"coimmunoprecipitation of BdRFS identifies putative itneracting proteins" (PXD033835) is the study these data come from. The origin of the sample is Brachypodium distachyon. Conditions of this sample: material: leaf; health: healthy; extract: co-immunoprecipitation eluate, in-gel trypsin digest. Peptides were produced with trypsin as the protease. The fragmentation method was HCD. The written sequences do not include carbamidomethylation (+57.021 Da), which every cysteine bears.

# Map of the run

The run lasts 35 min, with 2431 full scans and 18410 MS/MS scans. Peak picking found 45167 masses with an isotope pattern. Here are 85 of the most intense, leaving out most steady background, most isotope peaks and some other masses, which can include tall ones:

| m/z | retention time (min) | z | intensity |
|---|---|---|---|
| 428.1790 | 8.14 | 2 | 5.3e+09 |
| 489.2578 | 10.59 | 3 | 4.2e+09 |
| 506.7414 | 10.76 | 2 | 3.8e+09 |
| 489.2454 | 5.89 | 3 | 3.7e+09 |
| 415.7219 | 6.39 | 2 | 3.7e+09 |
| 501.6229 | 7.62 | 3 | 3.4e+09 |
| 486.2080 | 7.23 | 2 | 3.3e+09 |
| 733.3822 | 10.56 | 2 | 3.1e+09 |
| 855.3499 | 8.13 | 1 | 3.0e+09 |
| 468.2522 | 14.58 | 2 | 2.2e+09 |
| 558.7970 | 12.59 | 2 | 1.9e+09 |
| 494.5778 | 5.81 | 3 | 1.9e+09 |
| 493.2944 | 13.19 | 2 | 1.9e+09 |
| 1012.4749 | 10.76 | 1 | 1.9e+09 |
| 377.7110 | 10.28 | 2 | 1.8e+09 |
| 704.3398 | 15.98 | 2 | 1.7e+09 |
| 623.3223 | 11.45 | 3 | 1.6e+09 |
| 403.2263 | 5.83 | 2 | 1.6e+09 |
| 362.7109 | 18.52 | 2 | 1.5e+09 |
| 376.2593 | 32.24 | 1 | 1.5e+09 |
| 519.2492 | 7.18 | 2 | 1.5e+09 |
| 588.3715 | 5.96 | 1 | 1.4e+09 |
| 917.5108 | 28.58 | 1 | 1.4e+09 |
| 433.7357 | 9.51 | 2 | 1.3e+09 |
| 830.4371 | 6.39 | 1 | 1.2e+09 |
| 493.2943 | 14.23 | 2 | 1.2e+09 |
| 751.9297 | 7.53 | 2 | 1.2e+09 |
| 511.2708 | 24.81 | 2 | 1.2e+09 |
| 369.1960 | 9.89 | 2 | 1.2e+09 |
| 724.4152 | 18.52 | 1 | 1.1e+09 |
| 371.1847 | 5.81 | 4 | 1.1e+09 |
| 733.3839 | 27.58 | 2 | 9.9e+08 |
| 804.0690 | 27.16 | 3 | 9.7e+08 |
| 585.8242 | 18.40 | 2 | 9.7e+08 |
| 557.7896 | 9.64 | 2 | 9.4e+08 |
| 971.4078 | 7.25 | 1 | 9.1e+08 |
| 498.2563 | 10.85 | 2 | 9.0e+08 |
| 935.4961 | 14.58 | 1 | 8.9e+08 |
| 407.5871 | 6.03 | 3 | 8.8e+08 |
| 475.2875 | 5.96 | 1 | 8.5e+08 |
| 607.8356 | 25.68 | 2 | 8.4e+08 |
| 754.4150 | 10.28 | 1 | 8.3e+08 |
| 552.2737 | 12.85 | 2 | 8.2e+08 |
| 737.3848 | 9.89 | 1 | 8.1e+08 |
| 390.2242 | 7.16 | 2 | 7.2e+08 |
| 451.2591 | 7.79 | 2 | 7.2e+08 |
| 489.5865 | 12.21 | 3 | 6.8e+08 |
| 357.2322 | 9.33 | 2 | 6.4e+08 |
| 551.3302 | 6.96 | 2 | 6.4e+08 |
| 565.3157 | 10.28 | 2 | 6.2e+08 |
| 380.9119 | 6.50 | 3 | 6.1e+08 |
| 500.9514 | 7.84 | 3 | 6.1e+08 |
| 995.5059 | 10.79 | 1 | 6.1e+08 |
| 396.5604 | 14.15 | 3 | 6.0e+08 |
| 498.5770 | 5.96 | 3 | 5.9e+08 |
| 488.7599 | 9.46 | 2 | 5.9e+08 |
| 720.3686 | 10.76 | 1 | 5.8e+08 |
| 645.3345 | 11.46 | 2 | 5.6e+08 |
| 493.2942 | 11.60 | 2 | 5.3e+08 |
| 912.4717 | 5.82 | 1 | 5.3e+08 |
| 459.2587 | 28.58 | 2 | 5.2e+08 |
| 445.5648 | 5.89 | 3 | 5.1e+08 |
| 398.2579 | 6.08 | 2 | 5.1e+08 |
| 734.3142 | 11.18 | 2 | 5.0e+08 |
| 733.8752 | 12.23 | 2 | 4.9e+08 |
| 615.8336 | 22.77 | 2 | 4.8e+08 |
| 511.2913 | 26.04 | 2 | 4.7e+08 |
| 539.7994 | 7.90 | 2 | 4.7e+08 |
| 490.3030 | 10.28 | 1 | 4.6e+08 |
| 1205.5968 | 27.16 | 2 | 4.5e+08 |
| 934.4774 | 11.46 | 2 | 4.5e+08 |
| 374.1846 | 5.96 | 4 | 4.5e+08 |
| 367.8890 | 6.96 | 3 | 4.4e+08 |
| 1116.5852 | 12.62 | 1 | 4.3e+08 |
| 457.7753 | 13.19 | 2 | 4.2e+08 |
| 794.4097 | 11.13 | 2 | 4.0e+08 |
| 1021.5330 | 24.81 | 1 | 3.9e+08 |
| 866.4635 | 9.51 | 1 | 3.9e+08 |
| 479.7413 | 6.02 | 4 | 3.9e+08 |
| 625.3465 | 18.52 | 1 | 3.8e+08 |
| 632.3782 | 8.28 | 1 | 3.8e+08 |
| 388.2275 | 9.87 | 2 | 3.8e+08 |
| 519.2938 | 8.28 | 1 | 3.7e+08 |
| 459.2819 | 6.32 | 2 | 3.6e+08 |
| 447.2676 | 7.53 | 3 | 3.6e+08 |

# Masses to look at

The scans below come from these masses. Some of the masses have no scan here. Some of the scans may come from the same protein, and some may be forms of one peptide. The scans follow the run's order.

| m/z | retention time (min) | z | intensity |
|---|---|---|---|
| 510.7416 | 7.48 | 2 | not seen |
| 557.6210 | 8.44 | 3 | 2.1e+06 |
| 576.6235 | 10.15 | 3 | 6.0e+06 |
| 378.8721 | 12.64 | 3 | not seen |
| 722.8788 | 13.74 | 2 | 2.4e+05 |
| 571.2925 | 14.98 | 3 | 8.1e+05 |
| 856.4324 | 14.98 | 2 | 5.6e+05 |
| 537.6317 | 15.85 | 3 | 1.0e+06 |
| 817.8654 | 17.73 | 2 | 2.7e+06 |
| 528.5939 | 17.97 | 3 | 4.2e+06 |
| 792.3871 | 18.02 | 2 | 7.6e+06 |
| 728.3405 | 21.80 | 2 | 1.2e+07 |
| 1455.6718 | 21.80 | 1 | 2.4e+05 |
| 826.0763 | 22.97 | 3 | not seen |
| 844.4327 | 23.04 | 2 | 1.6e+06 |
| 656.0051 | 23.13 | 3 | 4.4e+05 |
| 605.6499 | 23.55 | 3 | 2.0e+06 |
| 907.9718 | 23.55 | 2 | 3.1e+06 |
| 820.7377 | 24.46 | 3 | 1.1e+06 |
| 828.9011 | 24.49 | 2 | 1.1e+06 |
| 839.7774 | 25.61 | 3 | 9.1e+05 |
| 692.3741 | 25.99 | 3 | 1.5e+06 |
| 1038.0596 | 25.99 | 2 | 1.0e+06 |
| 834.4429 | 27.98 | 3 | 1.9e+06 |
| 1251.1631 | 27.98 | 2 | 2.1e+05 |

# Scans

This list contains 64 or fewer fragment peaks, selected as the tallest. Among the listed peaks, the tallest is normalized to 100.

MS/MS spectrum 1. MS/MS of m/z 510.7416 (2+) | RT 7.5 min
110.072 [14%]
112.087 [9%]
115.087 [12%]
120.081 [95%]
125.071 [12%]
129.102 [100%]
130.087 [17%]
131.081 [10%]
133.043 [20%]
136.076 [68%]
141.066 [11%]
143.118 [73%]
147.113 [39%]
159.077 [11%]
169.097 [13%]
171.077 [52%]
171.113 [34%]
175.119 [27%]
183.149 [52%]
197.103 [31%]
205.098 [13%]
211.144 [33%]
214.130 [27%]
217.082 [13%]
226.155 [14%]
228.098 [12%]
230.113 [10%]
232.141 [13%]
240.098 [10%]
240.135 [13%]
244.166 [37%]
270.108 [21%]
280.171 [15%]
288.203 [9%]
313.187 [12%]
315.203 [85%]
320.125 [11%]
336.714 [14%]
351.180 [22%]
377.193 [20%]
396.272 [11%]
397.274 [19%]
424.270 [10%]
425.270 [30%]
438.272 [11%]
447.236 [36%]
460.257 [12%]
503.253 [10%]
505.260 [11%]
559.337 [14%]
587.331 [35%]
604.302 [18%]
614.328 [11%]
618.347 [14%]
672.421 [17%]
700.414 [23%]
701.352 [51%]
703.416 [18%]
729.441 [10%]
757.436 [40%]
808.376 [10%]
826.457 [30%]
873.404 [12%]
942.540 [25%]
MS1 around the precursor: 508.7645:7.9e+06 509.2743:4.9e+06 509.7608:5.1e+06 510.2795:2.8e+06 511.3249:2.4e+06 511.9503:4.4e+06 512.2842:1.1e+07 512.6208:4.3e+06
Potential peptides:
1. FGDPTEQAR (99%)
Protein: RRM domain-containing protein (LOC100827124, A0A0Q3GUG3)
Identified fragments: 112.087 (imm R-NH3) | 120.081 (imm F) | 175.119 (y1) | 205.098 (b2) | 320.125 (b3) | 351.180 (y6++) | 503.253 (y4) | 604.302 (y5) | 701.352 (y6) | 873.404 (y8)

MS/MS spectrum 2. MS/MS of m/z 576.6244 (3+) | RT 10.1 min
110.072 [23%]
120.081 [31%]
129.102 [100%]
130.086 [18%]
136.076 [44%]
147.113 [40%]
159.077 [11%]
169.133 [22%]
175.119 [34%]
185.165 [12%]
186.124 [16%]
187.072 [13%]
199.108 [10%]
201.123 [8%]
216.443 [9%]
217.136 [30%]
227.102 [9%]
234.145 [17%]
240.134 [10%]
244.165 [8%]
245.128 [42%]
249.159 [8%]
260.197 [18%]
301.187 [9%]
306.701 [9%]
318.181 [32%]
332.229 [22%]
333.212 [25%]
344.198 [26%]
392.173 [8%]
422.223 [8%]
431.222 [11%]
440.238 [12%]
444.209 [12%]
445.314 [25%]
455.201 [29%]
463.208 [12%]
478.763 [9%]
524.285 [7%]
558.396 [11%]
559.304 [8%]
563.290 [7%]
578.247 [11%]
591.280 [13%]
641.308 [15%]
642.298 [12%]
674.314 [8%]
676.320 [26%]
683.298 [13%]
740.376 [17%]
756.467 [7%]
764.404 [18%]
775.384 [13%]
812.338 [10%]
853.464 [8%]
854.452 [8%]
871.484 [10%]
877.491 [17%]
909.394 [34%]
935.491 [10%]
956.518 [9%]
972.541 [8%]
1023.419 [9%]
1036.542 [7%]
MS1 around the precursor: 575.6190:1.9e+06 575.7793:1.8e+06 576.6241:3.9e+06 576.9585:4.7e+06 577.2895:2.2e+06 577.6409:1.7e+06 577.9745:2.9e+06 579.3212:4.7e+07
Potential peptides:
1. KEADFTTDDM[Oxidation]ILGKK (99%)
Protein: NAD-dependent epimerase/dehydratase domain-containing protein (LOC100821428, I1IIN2)
Identified fragments: 120.081 (imm F) | 129.102 (y1-H2O) | 130.086 (y1-NH3) | 147.113 (y1) | 240.134 (b2-H2O) | 301.187 (a3) | 332.229 (y3) | 444.209 (b4) | 445.314 (y4) | 558.396 (y5) | 591.280 (b5) | 674.314 (b6-H2O) | 756.467 (y7-CH4SO) | 871.484 (y8-CH4SO) | 935.491 (y8) | 972.541 (y9-CH4SO) | 1023.419 (b9) | 1036.542 (y9)

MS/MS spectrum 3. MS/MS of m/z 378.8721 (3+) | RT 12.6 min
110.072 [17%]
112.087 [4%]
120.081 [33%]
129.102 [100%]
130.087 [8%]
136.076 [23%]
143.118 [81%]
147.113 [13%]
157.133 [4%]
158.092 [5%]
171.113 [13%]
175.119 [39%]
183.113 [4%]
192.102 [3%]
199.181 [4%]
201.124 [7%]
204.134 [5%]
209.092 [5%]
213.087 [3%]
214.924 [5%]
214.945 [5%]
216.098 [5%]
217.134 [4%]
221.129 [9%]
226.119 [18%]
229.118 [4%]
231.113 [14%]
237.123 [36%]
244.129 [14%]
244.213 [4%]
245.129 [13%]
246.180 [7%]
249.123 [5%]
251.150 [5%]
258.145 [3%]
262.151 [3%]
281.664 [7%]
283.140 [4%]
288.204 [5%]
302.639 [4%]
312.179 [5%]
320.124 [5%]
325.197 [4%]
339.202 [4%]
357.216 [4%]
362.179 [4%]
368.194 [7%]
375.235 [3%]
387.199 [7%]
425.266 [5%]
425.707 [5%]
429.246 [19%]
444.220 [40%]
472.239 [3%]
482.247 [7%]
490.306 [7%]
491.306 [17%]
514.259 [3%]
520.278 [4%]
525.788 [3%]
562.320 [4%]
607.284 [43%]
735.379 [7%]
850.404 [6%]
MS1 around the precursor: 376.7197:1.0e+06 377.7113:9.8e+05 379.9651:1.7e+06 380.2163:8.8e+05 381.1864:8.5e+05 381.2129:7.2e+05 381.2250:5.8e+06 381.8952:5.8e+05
Potential peptides:
1. GLLDKYGPDR picked at isotope +1 (99%)
Protein: Pyruvate dehydrogenase E1 component subunit beta (LOC100823497, I1I8Z9)
Identified fragments: 112.087 (imm R-NH3) | 136.076 (imm Y) | 143.118 (a2) | 158.092 (y1-NH3) | 171.113 (b2) | 175.119 (y1) | 357.216 (internal LDK) | 368.194 (y6++) | 387.199 (y3) | 425.707 (y7++) | 444.220 (y4) | 482.247 (y8++) | 520.278 (internal LDKY) | 607.284 (y5) | 735.379 (y6) | 850.404 (y7)

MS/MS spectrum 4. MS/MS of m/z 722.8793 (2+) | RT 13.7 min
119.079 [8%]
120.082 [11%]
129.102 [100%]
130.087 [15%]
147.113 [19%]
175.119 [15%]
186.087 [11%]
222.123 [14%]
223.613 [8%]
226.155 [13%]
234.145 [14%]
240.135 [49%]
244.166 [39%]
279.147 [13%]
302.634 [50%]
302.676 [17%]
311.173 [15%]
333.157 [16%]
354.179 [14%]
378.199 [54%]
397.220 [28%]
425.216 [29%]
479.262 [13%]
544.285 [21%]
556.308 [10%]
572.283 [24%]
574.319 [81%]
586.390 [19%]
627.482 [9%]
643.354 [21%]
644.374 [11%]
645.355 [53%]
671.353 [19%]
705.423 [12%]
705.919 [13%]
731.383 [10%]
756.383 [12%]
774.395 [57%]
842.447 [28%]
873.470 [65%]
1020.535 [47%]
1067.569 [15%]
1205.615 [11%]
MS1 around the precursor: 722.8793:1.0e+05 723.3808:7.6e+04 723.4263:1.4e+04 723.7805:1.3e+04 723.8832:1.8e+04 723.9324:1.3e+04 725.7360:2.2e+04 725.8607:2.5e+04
Potential peptides:
1. [Gln->pyro-Glu]-QKGGAFVEAPVSGSK (99%)
Protein: 6-phosphogluconate dehydrogenase NADP-binding domain-containing protein (LOC100821332, I1IAM3)
Identified fragments: 120.082 (imm F) | 129.102 (y1-H2O) | 130.087 (y1-NH3) | 147.113 (y1) | 186.087 (internal GGA) | 222.123 (b2-H2O) | 234.145 (y2) | 240.135 (b2) | 279.147 (b3-H2O) | 333.157 (internal GGAF) | 354.179 (b4) | 378.199 (y4) | 397.220 (a5) | 425.216 (b5) | 544.285 (a6) | 556.308 (y6-H2O) | 572.283 (b6) | 574.319 (y6) | 643.354 (a7) | 645.355 (y7) | 671.353 (b7) | 756.383 (y8-H2O) | 774.395 (y8) | 873.470 (y9) | 1020.535 (y10) | 1205.615 (y13)

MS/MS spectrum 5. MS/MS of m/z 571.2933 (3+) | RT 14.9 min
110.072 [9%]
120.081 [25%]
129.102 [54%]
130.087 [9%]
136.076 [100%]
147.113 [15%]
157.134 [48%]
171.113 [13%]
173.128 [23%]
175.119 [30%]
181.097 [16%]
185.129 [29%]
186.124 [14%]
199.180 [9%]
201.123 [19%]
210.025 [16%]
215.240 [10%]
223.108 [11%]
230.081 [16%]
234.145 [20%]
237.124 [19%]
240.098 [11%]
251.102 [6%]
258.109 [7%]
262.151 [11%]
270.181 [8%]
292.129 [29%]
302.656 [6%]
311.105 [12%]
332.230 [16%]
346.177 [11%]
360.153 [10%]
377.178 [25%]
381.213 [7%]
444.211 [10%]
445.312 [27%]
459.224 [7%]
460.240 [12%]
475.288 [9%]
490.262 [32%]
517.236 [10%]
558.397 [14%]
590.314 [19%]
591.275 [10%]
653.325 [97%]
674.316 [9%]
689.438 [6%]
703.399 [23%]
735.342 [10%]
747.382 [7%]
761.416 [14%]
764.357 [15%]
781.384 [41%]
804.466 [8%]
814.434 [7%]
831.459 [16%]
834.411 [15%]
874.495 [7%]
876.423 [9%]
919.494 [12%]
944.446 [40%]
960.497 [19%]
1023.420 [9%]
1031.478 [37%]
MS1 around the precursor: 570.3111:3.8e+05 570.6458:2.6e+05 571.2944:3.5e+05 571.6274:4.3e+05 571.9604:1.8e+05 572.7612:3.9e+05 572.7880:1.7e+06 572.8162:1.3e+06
Against scan 2, the neutral mass is about 15.99 Da lighter. The peaks in common include that scan's b4, b5, b9, y1, y3, y4 and y5. Shifted by that mass: scan 2's y8 to 919.494.
Potential peptides:
1. KEADFTTDDMILGKK (90%)
Protein: NAD-dependent epimerase/dehydratase domain-containing protein (LOC100821428, I1IIN2)
Identified fragments: 120.081 (imm F) | 129.102 (y1-H2O) | 130.087 (y1-NH3) | 147.113 (y1) | 332.230 (y3) | 444.211 (b4) | 445.312 (y4) | 558.397 (y5) | 591.275 (b5) | 674.316 (b6-H2O) | 689.438 (y6) | 804.466 (y7) | 919.494 (y8) | 1023.420 (b9)

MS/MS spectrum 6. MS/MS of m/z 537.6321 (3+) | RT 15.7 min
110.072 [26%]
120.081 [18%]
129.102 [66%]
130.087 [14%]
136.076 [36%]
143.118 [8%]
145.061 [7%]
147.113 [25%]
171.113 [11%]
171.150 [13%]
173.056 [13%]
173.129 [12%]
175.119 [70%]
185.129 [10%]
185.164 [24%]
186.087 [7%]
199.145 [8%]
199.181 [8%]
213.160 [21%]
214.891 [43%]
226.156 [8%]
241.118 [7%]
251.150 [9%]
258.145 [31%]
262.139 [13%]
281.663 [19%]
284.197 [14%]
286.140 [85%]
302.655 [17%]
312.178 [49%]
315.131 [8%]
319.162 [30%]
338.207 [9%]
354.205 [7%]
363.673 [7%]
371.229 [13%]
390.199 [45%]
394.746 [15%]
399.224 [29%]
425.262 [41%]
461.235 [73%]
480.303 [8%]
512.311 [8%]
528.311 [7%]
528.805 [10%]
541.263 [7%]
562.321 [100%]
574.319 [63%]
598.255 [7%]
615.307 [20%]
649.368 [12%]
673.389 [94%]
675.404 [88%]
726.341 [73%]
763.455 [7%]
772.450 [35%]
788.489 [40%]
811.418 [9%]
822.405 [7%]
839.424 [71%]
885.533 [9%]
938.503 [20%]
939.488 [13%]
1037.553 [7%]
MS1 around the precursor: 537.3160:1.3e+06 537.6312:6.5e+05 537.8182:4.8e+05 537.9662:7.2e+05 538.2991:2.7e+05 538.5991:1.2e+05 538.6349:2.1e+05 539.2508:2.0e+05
Potential peptides:
1. KPAEDGQLVVLAAGDK (99%)
Protein: 6-phosphogluconate dehydrogenase NADP-binding domain-containing protein (LOC100821332, I1IAM3)
Identified fragments: 129.102 (y1-H2O) | 130.087 (y1-NH3) | 147.113 (y1) | 226.156 (b2) | 262.139 (y2) | 284.197 (internal VLA) | 315.131 (internal AAGD) | 319.162 (y3) | 363.673 (b7++) | 390.199 (y4) | 461.235 (y5) | 541.263 (b5) | 574.319 (y6) | 673.389 (y7) | 726.341 (b7) | 772.450 (y8) | 822.405 (b8-NH3) | 839.424 (b8) | 885.533 (y9) | 938.503 (b9) | 1037.553 (b10)

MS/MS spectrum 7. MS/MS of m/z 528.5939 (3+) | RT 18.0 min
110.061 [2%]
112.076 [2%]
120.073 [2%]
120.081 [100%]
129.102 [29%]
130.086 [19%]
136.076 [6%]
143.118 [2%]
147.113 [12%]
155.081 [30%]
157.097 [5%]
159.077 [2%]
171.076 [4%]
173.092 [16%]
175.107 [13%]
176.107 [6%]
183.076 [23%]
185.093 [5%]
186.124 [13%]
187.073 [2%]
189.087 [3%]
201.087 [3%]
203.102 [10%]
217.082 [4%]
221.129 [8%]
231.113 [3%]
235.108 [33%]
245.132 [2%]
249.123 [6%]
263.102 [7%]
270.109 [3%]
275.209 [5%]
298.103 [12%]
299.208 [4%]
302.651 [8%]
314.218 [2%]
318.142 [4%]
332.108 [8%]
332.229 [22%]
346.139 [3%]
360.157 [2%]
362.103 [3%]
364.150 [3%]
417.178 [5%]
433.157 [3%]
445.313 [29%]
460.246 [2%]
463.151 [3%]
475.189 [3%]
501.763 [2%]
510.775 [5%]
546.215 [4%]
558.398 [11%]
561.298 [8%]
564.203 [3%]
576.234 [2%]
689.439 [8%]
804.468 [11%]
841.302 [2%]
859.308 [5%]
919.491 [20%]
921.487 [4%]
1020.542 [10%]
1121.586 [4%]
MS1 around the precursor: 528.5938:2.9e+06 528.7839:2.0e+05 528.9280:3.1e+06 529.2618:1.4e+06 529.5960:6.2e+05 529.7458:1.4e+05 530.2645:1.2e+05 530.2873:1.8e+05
Against scan 5, the neutral mass is about 128.10 Da lighter. The peaks in common include scan 5's y1, y3, y4, y5, y6, y7 and y8.
Potential peptides:
1. EADFTTDDMILGKK (99%)
Protein: NAD-dependent epimerase/dehydratase domain-containing protein (LOC100821428, I1IIN2)
Identified fragments: 120.081 (imm F) | 129.102 (y1-H2O) | 130.086 (y1-NH3) | 147.113 (y1) | 159.077 (internal AD-CO) | 173.092 (a2) | 175.107 (internal TT-CO) | 183.076 (b2-H2O) | 185.093 (internal TT-H2O) | 186.124 (internal GK) | 187.073 (internal AD) | 189.087 (internal TD-CO) | 201.087 (b2) | 203.102 (internal TT) | 217.082 (internal TD) | 221.129 (internal FT-CO) | 231.113 (internal FT-H2O) | 235.108 (internal DF-CO) | 245.132 (internal MI) | 249.123 (internal FT) | 263.102 (internal DF) | 275.209 (y2) | 298.103 (b3-H2O) | 299.208 (internal LGK) | 314.218 (y3-H2O) | 332.108 (internal TDD) | 332.229 (y3) | 346.139 (internal DFT-H2O) | 360.157 (internal DMI) | 362.103 (internal DDM) | 364.150 (internal DFT) | 433.157 (internal TTDD) | 445.313 (y4) | 460.246 (y8++) | 463.151 (internal TDDM) | 475.189 (internal DDMI) | 501.763 (y9-H2O++) | 510.775 (y9++) | 546.215 (b5-H2O) | 558.398 (y5) | 561.298 (y10++) | 689.439 (y6) | 804.468 (y7) | 919.491 (y8) | 1020.542 (y9) | 1121.586 (y10)

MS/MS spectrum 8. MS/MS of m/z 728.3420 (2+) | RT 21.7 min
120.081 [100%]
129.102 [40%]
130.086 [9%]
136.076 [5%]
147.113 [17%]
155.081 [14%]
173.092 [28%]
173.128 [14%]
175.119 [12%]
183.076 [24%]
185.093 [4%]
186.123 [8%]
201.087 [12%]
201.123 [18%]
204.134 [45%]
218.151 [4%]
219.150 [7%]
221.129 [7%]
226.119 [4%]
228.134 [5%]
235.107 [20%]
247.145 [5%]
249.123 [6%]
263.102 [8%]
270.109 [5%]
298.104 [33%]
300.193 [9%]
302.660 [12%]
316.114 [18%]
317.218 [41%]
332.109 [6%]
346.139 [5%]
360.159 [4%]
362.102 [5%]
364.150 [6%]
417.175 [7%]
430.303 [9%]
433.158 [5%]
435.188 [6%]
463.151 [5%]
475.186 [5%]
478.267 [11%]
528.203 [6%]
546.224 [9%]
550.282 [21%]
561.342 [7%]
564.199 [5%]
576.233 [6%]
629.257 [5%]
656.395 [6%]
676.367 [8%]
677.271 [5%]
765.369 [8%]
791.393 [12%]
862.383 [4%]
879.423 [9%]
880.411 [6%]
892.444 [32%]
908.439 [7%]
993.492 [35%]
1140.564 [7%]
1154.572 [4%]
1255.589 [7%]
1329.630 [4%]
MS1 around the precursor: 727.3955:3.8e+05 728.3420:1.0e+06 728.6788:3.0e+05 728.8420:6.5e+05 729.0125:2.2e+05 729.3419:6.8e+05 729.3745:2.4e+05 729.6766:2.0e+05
Compared with scan 7, this peptide measures about 128.09 Da lighter. Shared peaks include scan 7's b2 and y1. Shifted by that mass: scan 7's y3 to 204.134 (y2 here), y4 to 317.218 (y3 here), y5 to 430.303 (y4 here), y6 to 561.342 (y5 here), y7 to 676.367 (y6 here).
Potential peptides:
1. EADFTTDDMILGK (99%)
Protein: NAD-dependent epimerase/dehydratase domain-containing protein (LOC100821428, I1IIN2)
Identified fragments: 120.081 (imm F) | 129.102 (y1-H2O) | 130.086 (y1-NH3) | 147.113 (y1) | 173.092 (a2) | 183.076 (b2-H2O) | 186.123 (y2-H2O) | 201.087 (b2) | 204.134 (y2) | 221.129 (internal FT-CO) | 235.107 (internal DF-CO) | 249.123 (internal FT) | 263.102 (internal DF) | 298.104 (b3-H2O) | 300.193 (y3-NH3) | 316.114 (b3) | 317.218 (y3) | 332.109 (internal TDD) | 346.139 (internal DFT-H2O) | 360.159 (internal DMI) | 362.102 (internal DDM) | 364.150 (internal DFT) | 430.303 (y4) | 433.158 (internal TTDD) | 435.188 (internal ADFT) | 463.151 (internal TDDM) | 475.186 (internal DDMI) | 546.224 (b5-H2O) | 561.342 (y5) | 676.367 (y6) | 791.393 (y7) | 892.444 (y8) | 993.492 (y9) | 1140.564 (y10) | 1255.589 (y11)

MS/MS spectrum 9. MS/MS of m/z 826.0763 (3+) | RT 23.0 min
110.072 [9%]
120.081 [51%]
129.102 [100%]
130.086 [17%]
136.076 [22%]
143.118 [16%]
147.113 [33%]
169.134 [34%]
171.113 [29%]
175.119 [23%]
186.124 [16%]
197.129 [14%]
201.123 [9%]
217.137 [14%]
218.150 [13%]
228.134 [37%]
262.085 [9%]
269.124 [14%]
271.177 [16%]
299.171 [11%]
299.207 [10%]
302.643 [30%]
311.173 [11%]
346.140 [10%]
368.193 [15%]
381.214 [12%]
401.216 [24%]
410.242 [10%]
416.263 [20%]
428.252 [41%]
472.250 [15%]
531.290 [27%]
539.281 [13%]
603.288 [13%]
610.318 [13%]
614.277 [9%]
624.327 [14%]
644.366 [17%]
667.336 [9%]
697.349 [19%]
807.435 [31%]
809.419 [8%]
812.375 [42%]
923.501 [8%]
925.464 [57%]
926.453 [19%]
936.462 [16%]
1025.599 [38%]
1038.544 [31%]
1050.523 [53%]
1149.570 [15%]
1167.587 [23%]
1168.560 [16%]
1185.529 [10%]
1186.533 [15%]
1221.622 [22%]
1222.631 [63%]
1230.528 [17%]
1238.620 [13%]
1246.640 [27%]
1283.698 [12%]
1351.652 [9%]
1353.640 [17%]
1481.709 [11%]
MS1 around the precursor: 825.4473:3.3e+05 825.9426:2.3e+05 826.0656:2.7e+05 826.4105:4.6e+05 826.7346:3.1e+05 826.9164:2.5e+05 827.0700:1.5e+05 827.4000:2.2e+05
Potential peptides:
1. FKDGYM[Oxidation]ISSGQPVNEYIDAAVR (90%)
Protein: 30S ribosomal protein S3, chloroplastic (LOC100829722, I1I1A9)
Identified fragments: 120.081 (imm F) | 136.076 (imm Y) | 175.119 (y1) | 311.173 (internal PVN) | 416.263 (y4) | 531.290 (y5) | 644.366 (y6) | 807.435 (y7) | 936.462 (y8) | 1050.523 (y9) | 1149.570 (y10) | 1230.528 (b11) | 1246.640 (y11)

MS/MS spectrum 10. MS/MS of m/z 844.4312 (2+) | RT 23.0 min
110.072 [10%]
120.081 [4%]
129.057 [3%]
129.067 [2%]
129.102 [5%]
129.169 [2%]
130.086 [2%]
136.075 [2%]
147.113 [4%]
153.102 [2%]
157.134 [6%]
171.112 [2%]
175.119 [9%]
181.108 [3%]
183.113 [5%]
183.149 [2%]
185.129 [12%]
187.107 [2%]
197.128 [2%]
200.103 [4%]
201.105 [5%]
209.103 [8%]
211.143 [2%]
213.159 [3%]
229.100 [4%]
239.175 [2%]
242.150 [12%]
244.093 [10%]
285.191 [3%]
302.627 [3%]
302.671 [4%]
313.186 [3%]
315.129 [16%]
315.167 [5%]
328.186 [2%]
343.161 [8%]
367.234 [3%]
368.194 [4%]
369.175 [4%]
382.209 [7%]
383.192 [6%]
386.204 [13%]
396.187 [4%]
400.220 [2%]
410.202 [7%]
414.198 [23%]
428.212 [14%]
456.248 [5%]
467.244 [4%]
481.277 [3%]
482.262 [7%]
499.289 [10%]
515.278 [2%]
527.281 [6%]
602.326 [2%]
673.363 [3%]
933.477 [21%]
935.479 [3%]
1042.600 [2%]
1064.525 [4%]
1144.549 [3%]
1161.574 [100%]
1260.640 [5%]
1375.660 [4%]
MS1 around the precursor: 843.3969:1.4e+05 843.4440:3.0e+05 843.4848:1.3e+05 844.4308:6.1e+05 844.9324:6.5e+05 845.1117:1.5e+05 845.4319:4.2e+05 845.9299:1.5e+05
Potential peptides:
1. IAGADVPMPYAANLER (99%)
Protein: Pyruvate dehydrogenase E1 component subunit beta (LOC100823497, I1I8Z9)
Identified fragments: 129.067 (internal AG) | 136.075 (imm Y) | 157.134 (a2) | 175.119 (y1) | 185.129 (b2) | 197.128 (internal VP) | 200.103 (internal AGA) | 201.105 (internal PM-CO) | 229.100 (internal PM) | 242.150 (b3) | 244.093 (internal GAD) | 285.191 (a4) | 313.186 (b4) | 315.129 (internal AGAD) | 343.161 (internal GADV) | 383.192 (internal ADVP) | 400.220 (y3-NH3) | 410.202 (b5-H2O) | 428.212 (b5) | 467.244 (y8++) | 499.289 (a6) | 527.281 (b6) | 602.326 (y5) | 673.363 (y6) | 933.477 (y8) | 1064.525 (y9) | 1144.549 (y10-NH3) | 1161.574 (y10) | 1260.640 (y11) | 1375.660 (y12)

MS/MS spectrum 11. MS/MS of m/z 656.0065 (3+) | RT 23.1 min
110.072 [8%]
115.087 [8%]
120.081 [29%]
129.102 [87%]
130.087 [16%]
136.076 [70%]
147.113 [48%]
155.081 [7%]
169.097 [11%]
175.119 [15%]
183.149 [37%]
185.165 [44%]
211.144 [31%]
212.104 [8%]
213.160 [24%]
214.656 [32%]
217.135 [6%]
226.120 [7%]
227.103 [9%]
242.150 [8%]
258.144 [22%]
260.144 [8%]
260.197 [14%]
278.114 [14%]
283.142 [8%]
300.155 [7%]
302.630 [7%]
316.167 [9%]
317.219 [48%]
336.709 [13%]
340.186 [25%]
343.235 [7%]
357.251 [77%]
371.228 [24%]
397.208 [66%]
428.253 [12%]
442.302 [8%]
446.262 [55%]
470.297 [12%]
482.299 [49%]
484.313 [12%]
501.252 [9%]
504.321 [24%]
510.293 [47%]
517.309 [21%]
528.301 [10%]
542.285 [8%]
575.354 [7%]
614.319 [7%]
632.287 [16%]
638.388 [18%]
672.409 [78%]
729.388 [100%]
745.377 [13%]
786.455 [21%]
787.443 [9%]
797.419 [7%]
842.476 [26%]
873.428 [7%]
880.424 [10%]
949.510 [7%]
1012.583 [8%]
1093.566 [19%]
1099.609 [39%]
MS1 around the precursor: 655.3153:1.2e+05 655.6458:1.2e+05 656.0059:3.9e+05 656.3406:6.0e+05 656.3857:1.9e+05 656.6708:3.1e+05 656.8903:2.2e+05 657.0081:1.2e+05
Potential peptides:
1. MKGPSMLQGSYNPAFPLK (99%)
Protein: 6-phosphogluconate dehydrogenase NADP-binding domain-containing protein (LOC100821332, I1IAM3)
Identified fragments: 120.081 (imm F) | 129.102 (y1-H2O) | 130.087 (y1-NH3) | 136.076 (imm Y) | 147.113 (y1) | 260.144 (b2) | 260.197 (y2) | 283.142 (internal NPA) | 316.167 (internal PAF) | 336.709 (y6++) | 357.251 (y3) | 501.252 (b5) | 504.321 (y4) | 575.354 (y5) | 632.287 (b6) | 672.409 (y6) | 745.377 (b7) | 786.455 (y7) | 873.428 (b8) | 949.510 (y8) | 1093.566 (y10)

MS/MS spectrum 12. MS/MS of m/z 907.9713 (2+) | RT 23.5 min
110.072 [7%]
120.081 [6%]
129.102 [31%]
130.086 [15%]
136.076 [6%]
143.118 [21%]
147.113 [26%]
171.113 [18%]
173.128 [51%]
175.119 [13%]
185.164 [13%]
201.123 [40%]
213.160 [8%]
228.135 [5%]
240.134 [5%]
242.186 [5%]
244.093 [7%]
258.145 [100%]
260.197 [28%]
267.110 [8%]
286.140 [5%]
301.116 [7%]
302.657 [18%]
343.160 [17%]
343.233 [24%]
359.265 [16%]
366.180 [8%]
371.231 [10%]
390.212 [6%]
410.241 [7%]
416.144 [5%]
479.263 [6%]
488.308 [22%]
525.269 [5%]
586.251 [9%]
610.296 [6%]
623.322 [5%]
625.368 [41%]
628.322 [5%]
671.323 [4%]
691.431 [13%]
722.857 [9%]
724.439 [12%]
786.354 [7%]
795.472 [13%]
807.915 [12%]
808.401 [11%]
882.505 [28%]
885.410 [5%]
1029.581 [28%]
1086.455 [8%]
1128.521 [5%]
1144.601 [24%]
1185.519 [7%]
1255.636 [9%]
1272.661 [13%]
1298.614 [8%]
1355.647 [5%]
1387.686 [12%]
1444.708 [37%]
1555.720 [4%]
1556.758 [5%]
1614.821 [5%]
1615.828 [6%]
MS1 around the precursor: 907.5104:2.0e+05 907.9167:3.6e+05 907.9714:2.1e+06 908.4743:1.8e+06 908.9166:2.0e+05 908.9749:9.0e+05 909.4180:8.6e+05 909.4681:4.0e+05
Potential peptides:
1. SLGLGDQDFSAVHEVLK (99%)
Protein: 6-phosphogluconate dehydrogenase NADP-binding domain-containing protein (LOC100821332, I1IAM3)
Identified fragments: 110.072 (imm H) | 120.081 (imm F) | 129.102 (y1-H2O) | 130.086 (y1-NH3) | 143.118 (internal LG-CO) | 147.113 (y1) | 171.113 (internal LG) | 173.128 (a2) | 185.164 (internal VL-CO) | 201.123 (b2) | 213.160 (internal VL) | 228.135 (internal GLG) | 240.134 (b3-H2O) | 242.186 (y2-H2O) | 244.093 (internal DQ) | 258.145 (b3) | 260.197 (y2) | 267.110 (internal HE) | 286.140 (internal LGD) | 301.116 (internal GDQ) | 343.160 (internal GLGD) | 343.233 (a4) | 359.265 (y3) | 366.180 (internal VHE) | 371.231 (b4) | 410.241 (b5-H2O) | 416.144 (internal GDQD) | 479.263 (internal HEVL) | 488.308 (y4) | 525.269 (b6-H2O) | 625.368 (y5) | 628.322 (y11-NH3++) | 722.857 (y13++) | 724.439 (y6) | 795.472 (y7) | 807.915 (y15++) | 882.505 (y8) | 1029.581 (y9) | 1144.601 (y10) | 1255.636 (y11-NH3) | 1272.661 (y11) | 1387.686 (y12) | 1444.708 (y13) | 1614.821 (y15) | 1615.828 (y15 isotope)

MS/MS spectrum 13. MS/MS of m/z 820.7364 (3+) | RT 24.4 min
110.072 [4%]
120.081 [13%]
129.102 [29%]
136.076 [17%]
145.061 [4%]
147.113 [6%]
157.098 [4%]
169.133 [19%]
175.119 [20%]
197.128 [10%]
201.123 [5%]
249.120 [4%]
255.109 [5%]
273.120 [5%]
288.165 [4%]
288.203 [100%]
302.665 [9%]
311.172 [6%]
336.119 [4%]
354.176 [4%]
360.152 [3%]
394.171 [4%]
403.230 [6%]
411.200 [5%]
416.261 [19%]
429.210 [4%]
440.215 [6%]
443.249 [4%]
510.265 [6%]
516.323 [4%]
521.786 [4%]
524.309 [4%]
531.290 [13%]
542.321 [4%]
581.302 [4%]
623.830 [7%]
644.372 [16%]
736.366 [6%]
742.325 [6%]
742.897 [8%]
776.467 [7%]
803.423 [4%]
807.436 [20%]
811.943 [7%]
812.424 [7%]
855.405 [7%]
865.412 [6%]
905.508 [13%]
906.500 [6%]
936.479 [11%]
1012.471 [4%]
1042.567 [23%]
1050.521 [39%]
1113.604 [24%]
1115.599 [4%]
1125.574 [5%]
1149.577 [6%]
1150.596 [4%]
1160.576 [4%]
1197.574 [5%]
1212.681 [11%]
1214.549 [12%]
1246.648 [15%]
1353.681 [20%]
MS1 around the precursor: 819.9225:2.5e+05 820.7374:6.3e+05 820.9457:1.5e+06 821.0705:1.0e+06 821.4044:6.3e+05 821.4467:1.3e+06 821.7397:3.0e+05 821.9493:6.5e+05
Relative to scan 9, the neutral mass is about 16.02 Da lighter. The peaks in common include that scan's y4, y5, y6, y7, y8, y9, y10 and y11.
Potential peptides:
1. FKDGYMISSGQPVNEYIDAAVR (99%)
Protein: 30S ribosomal protein S3, chloroplastic (LOC100829722, I1I1A9)
Identified fragments: 120.081 (imm F) | 136.076 (imm Y) | 175.119 (y1) | 255.109 (internal SGQ-H2O) | 273.120 (internal SGQ) | 311.172 (internal PVN) | 336.119 (internal DGY) | 360.152 (internal SSGQ) | 416.261 (y4) | 440.215 (internal PVNE) | 531.290 (y5) | 623.830 (y11++) | 644.372 (y6) | 742.325 (b6) | 807.436 (y7) | 855.405 (b7) | 936.479 (y8) | 1050.521 (y9) | 1149.577 (y10) | 1214.549 (b11) | 1246.648 (y11)
Probably co-isolated: GVNGTVAHEFIIDLR/2 at m/z 820.95, with 157.098 (b2) | 288.203 (y2) | 403.230 (y3) | 429.210 (b5) | 776.467 (y6) | 865.412 (b9) | 905.508 (y7) | 1042.567 (y8) | 1113.604 (y9) | 1125.574 (b11) | 1212.681 (y10) | 1353.681 (b13)

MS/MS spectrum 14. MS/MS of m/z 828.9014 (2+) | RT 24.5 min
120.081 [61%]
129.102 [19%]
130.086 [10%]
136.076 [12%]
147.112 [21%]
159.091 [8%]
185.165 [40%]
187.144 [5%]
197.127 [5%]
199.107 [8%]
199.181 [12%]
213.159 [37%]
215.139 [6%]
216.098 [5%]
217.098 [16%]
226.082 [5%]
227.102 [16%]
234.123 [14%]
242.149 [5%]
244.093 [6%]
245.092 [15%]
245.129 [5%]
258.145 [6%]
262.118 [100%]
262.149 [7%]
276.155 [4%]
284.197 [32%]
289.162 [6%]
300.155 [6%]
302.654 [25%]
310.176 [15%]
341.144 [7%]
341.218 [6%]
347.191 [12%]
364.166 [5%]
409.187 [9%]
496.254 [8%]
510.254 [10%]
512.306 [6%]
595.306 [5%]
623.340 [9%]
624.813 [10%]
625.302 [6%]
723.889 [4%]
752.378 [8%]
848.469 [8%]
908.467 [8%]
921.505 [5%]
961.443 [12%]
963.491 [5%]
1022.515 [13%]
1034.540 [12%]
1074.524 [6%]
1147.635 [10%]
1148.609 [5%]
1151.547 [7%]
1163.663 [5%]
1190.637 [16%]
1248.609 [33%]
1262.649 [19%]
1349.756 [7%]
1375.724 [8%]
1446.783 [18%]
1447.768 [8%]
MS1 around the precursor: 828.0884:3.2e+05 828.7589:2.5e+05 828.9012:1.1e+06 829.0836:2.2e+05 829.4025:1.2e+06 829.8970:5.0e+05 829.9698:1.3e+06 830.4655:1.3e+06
Potential peptides:
1. FNFPENGVELYAEK (99%)
Protein: 30S ribosomal protein S3, chloroplastic (LOC100829722, I1I1A9)
Identified fragments: 120.081 (imm F) | 129.102 (y1-H2O) | 130.086 (y1-NH3) | 136.076 (imm Y) | 147.112 (y1) | 199.107 (internal PE-CO) | 216.098 (internal EN-CO) | 226.082 (internal EN-H2O) | 227.102 (internal PE) | 234.123 (a2) | 244.093 (internal EN) | 245.092 (b2-NH3) | 245.129 (internal FP) | 258.145 (y2-H2O) | 262.118 (b2) | 276.155 (y2) | 341.144 (internal PEN) | 347.191 (y3) | 409.187 (b3) | 510.254 (y4) | 623.340 (y5) | 624.813 (y11++) | 752.378 (y6) | 908.467 (y8) | 1022.515 (y9) | 1151.547 (y10) | 1248.609 (y11)

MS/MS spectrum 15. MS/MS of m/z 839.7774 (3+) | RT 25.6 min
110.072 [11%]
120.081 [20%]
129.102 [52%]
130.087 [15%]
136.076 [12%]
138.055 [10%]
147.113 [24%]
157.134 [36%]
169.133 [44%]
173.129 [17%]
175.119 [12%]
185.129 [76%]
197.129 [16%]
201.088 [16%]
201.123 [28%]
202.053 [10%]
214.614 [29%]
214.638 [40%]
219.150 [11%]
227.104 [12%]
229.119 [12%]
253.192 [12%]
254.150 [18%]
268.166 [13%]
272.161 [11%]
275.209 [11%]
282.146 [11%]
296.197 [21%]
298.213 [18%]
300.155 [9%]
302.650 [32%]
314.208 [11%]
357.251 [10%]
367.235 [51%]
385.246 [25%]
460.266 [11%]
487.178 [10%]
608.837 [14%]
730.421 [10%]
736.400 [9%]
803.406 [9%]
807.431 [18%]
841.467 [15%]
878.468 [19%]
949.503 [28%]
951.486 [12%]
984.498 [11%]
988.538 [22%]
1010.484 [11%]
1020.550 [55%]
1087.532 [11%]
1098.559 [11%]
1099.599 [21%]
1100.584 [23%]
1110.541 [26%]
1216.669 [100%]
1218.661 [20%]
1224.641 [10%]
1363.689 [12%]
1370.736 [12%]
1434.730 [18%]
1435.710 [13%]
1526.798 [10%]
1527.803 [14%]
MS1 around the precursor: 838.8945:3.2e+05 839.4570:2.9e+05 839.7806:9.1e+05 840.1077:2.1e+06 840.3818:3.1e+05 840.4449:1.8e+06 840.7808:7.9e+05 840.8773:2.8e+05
Potential peptides:
1. LALSLGDENAVAM[Oxidation]PVAAAANEAFKK (99%)
Protein: 6-phosphogluconate dehydrogenase NADP-binding domain-containing protein (LOC100821332, I1IAM3)
Identified fragments: 120.081 (imm F) | 129.102 (y1-H2O) | 130.087 (y1-NH3) | 147.113 (y1) | 157.134 (a2) | 169.133 (internal PV-CO) | 173.129 (internal LS-CO) | 185.129 (b2) | 197.129 (internal PV) | 201.088 (internal EA) | 201.123 (internal LS) | 254.150 (internal ALS-H2O) | 268.166 (internal PVA) | 272.161 (internal ALS) | 275.209 (y2) | 296.197 (internal LSL-H2O) | 298.213 (b3) | 314.208 (internal LSL) | 357.251 (a4) | 367.235 (b4-H2O) | 385.246 (b4) | 608.837 (y12++) | 736.400 (y6) | 807.431 (y7) | 878.468 (y8) | 949.503 (y9) | 984.498 (b10) | 1010.484 (y20++) | 1020.550 (y10) | 1110.541 (y22++) | 1216.669 (y12) | 1363.689 (y13) | 1370.736 (y14-CH4SO) | 1434.730 (y14)

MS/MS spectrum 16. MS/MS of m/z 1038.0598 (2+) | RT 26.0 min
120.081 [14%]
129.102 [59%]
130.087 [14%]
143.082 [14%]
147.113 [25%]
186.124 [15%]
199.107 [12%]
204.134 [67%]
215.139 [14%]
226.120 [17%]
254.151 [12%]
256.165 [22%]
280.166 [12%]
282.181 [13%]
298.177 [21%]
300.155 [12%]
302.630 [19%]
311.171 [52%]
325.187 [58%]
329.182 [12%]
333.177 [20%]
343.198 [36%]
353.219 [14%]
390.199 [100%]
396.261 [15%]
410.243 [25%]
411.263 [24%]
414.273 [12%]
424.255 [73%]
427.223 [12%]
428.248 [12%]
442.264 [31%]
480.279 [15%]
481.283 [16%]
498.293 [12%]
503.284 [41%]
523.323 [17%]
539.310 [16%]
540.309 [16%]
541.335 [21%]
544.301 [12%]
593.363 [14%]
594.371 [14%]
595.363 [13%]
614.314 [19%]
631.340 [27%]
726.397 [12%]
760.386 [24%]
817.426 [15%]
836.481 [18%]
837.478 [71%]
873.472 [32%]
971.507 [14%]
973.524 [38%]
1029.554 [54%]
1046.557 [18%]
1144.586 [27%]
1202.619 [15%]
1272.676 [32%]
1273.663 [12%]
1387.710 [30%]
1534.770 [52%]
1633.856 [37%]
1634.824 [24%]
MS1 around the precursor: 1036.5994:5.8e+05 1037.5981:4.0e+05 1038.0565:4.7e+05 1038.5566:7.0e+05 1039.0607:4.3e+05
Potential peptides:
1. AALSVVFDKDGVLEQIGEGK (99%)
Protein: 6-phosphogluconate dehydrogenase NADP-binding domain-containing protein (LOC100821332, I1IAM3)
Identified fragments: 120.081 (imm F) | 129.102 (y1-H2O) | 130.087 (y1-NH3) | 143.082 (b2) | 147.113 (y1) | 186.124 (y2-H2O) | 204.134 (y2) | 256.165 (b3) | 300.155 (internal IGE) | 325.187 (b4-H2O) | 333.177 (y3) | 343.198 (b4) | 390.199 (y4) | 414.273 (a5) | 424.255 (b5-H2O) | 442.264 (b5) | 503.284 (y5) | 523.323 (b6-H2O) | 541.335 (b6) | 614.314 (y6-NH3) | 631.340 (y6) | 760.386 (y7) | 817.426 (y15++) | 873.472 (y8) | 1029.554 (y10) | 1046.557 (b10) | 1144.586 (y11) | 1272.676 (y12) | 1387.710 (y13) | 1534.770 (y14) | 1633.856 (y15)

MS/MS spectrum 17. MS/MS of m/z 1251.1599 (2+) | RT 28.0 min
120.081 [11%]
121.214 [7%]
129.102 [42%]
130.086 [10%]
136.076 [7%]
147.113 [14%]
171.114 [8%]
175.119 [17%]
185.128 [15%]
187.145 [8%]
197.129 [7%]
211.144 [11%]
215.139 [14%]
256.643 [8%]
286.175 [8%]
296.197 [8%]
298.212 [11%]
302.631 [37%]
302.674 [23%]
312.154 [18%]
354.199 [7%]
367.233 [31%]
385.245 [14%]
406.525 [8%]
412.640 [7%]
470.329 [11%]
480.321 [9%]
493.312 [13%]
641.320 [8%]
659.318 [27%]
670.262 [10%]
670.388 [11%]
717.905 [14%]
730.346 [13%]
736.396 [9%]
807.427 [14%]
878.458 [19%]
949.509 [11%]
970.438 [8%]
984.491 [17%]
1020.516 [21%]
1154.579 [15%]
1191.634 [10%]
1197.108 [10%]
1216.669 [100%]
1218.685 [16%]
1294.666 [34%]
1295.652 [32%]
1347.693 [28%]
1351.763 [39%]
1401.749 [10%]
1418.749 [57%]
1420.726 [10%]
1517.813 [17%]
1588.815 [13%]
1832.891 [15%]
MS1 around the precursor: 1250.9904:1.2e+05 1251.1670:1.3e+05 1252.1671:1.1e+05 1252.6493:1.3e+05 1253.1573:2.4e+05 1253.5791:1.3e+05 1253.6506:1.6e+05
Against scan 15, this peptide measures about 16.01 Da lighter. Shared peaks include scan 15's b3, b4, b10, y1, y6, y7, y9 and y12. Shifted by that mass: scan 15's y13 to 1347.693, y14 to 1418.749.
Potential peptides:
1. LALSLGDENAVAMPVAAAANEAFKK (99%)
Protein: 6-phosphogluconate dehydrogenase NADP-binding domain-containing protein (LOC100821332, I1IAM3)
Identified fragments: 120.081 (imm F) | 129.102 (y1-H2O) | 130.086 (y1-NH3) | 147.113 (y1) | 171.114 (internal LG) | 185.128 (b2) | 197.129 (internal PV) | 298.212 (b3) | 367.233 (b4-H2O) | 385.245 (b4) | 480.321 (b5-H2O) | 493.312 (y4) | 736.396 (y6) | 807.427 (y7) | 949.509 (y9) | 984.491 (b10) | 1216.669 (y12) | 1347.693 (y13) | 1418.749 (y14) | 1517.813 (y15)

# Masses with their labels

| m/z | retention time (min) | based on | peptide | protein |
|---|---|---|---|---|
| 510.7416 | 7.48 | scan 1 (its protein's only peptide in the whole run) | FGDPTEQAR | RRM domain-containing protein (A0A0Q3GUG3) (rests on one peptide) |
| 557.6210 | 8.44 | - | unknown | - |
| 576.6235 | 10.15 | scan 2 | KEADFTTDDM[Oxidation]ILGKK | NAD-dependent epimerase/dehydratase domain-containing protein (I1IIN2) |
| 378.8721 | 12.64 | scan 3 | GLLDKYGPDR picked at isotope +1 | Pyruvate dehydrogenase E1 component subunit beta (I1I8Z9) |
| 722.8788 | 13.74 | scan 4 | [Gln->pyro-Glu]-QKGGAFVEAPVSGSK | 6-phosphogluconate dehydrogenase NADP-binding domain-containing protein (I1IAM3) |
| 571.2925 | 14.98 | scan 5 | KEADFTTDDMILGKK | NAD-dependent epimerase/dehydratase domain-containing protein (I1IIN2) |
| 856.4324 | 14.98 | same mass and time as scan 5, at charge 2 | KEADFTTDDMILGKK | NAD-dependent epimerase/dehydratase domain-containing protein (I1IIN2) |
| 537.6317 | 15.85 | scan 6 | KPAEDGQLVVLAAGDK | 6-phosphogluconate dehydrogenase NADP-binding domain-containing protein (I1IAM3) |
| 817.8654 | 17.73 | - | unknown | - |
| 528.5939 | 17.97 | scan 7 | EADFTTDDMILGKK | NAD-dependent epimerase/dehydratase domain-containing protein (I1IIN2) |
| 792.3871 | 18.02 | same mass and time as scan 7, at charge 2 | EADFTTDDMILGKK | NAD-dependent epimerase/dehydratase domain-containing protein (I1IIN2) |
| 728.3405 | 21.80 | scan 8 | EADFTTDDMILGK | NAD-dependent epimerase/dehydratase domain-containing protein (I1IIN2) |
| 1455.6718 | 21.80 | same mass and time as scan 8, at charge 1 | EADFTTDDMILGK | NAD-dependent epimerase/dehydratase domain-containing protein (I1IIN2) |
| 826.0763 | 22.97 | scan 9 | FKDGYM[Oxidation]ISSGQPVNEYIDAAVR | 30S ribosomal protein S3, chloroplastic (I1I1A9) |
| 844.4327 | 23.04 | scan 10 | IAGADVPMPYAANLER | Pyruvate dehydrogenase E1 component subunit beta (I1I8Z9) |
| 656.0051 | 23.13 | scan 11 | MKGPSMLQGSYNPAFPLK | 6-phosphogluconate dehydrogenase NADP-binding domain-containing protein (I1IAM3) |
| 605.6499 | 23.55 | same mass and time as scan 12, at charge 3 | SLGLGDQDFSAVHEVLK | 6-phosphogluconate dehydrogenase NADP-binding domain-containing protein (I1IAM3) |
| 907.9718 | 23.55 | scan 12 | SLGLGDQDFSAVHEVLK | 6-phosphogluconate dehydrogenase NADP-binding domain-containing protein (I1IAM3) |
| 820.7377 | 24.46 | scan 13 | FKDGYMISSGQPVNEYIDAAVR | 30S ribosomal protein S3, chloroplastic (I1I1A9) |
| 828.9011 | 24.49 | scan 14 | FNFPENGVELYAEK | 30S ribosomal protein S3, chloroplastic (I1I1A9) |
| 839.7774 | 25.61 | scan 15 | LALSLGDENAVAM[Oxidation]PVAAAANEAFKK | 6-phosphogluconate dehydrogenase NADP-binding domain-containing protein (I1IAM3) |
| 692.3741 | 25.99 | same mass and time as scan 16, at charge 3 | AALSVVFDKDGVLEQIGEGK | 6-phosphogluconate dehydrogenase NADP-binding domain-containing protein (I1IAM3) |
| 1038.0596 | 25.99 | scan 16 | AALSVVFDKDGVLEQIGEGK | 6-phosphogluconate dehydrogenase NADP-binding domain-containing protein (I1IAM3) |
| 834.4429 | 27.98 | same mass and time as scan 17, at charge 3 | LALSLGDENAVAMPVAAAANEAFKK | 6-phosphogluconate dehydrogenase NADP-binding domain-containing protein (I1IAM3) |
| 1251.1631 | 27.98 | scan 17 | LALSLGDENAVAMPVAAAANEAFKK | 6-phosphogluconate dehydrogenase NADP-binding domain-containing protein (I1IAM3) |

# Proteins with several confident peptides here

- Scans 2, 5, 7 and 8: 3 peptides of NAD-dependent epimerase/dehydratase domain-containing protein (LOC100821428, I1IIN2). These scans cover residues 360-374 of its 378 residues.
- Scans 3 and 10: 2 peptides of Pyruvate dehydrogenase E1 component subunit beta (LOC100823497, I1I8Z9). These scans cover residues 79-88 and 331-346 of its 373 residues.
- Scans 4, 6, 11, 12, 15, 16 and 17: 6 peptides of 6-phosphogluconate dehydrogenase NADP-binding domain-containing protein (LOC100821332, I1IAM3). These scans cover residues 69-88, 110-140, 217-234, 242-266 and 269-285 of its 293 residues.
- Scans 9, 13 and 14: 2 peptides of 30S ribosomal protein S3, chloroplastic (LOC100829722, I1I1A9). These scans cover residues 77-90 and 152-173 of its 227 residues.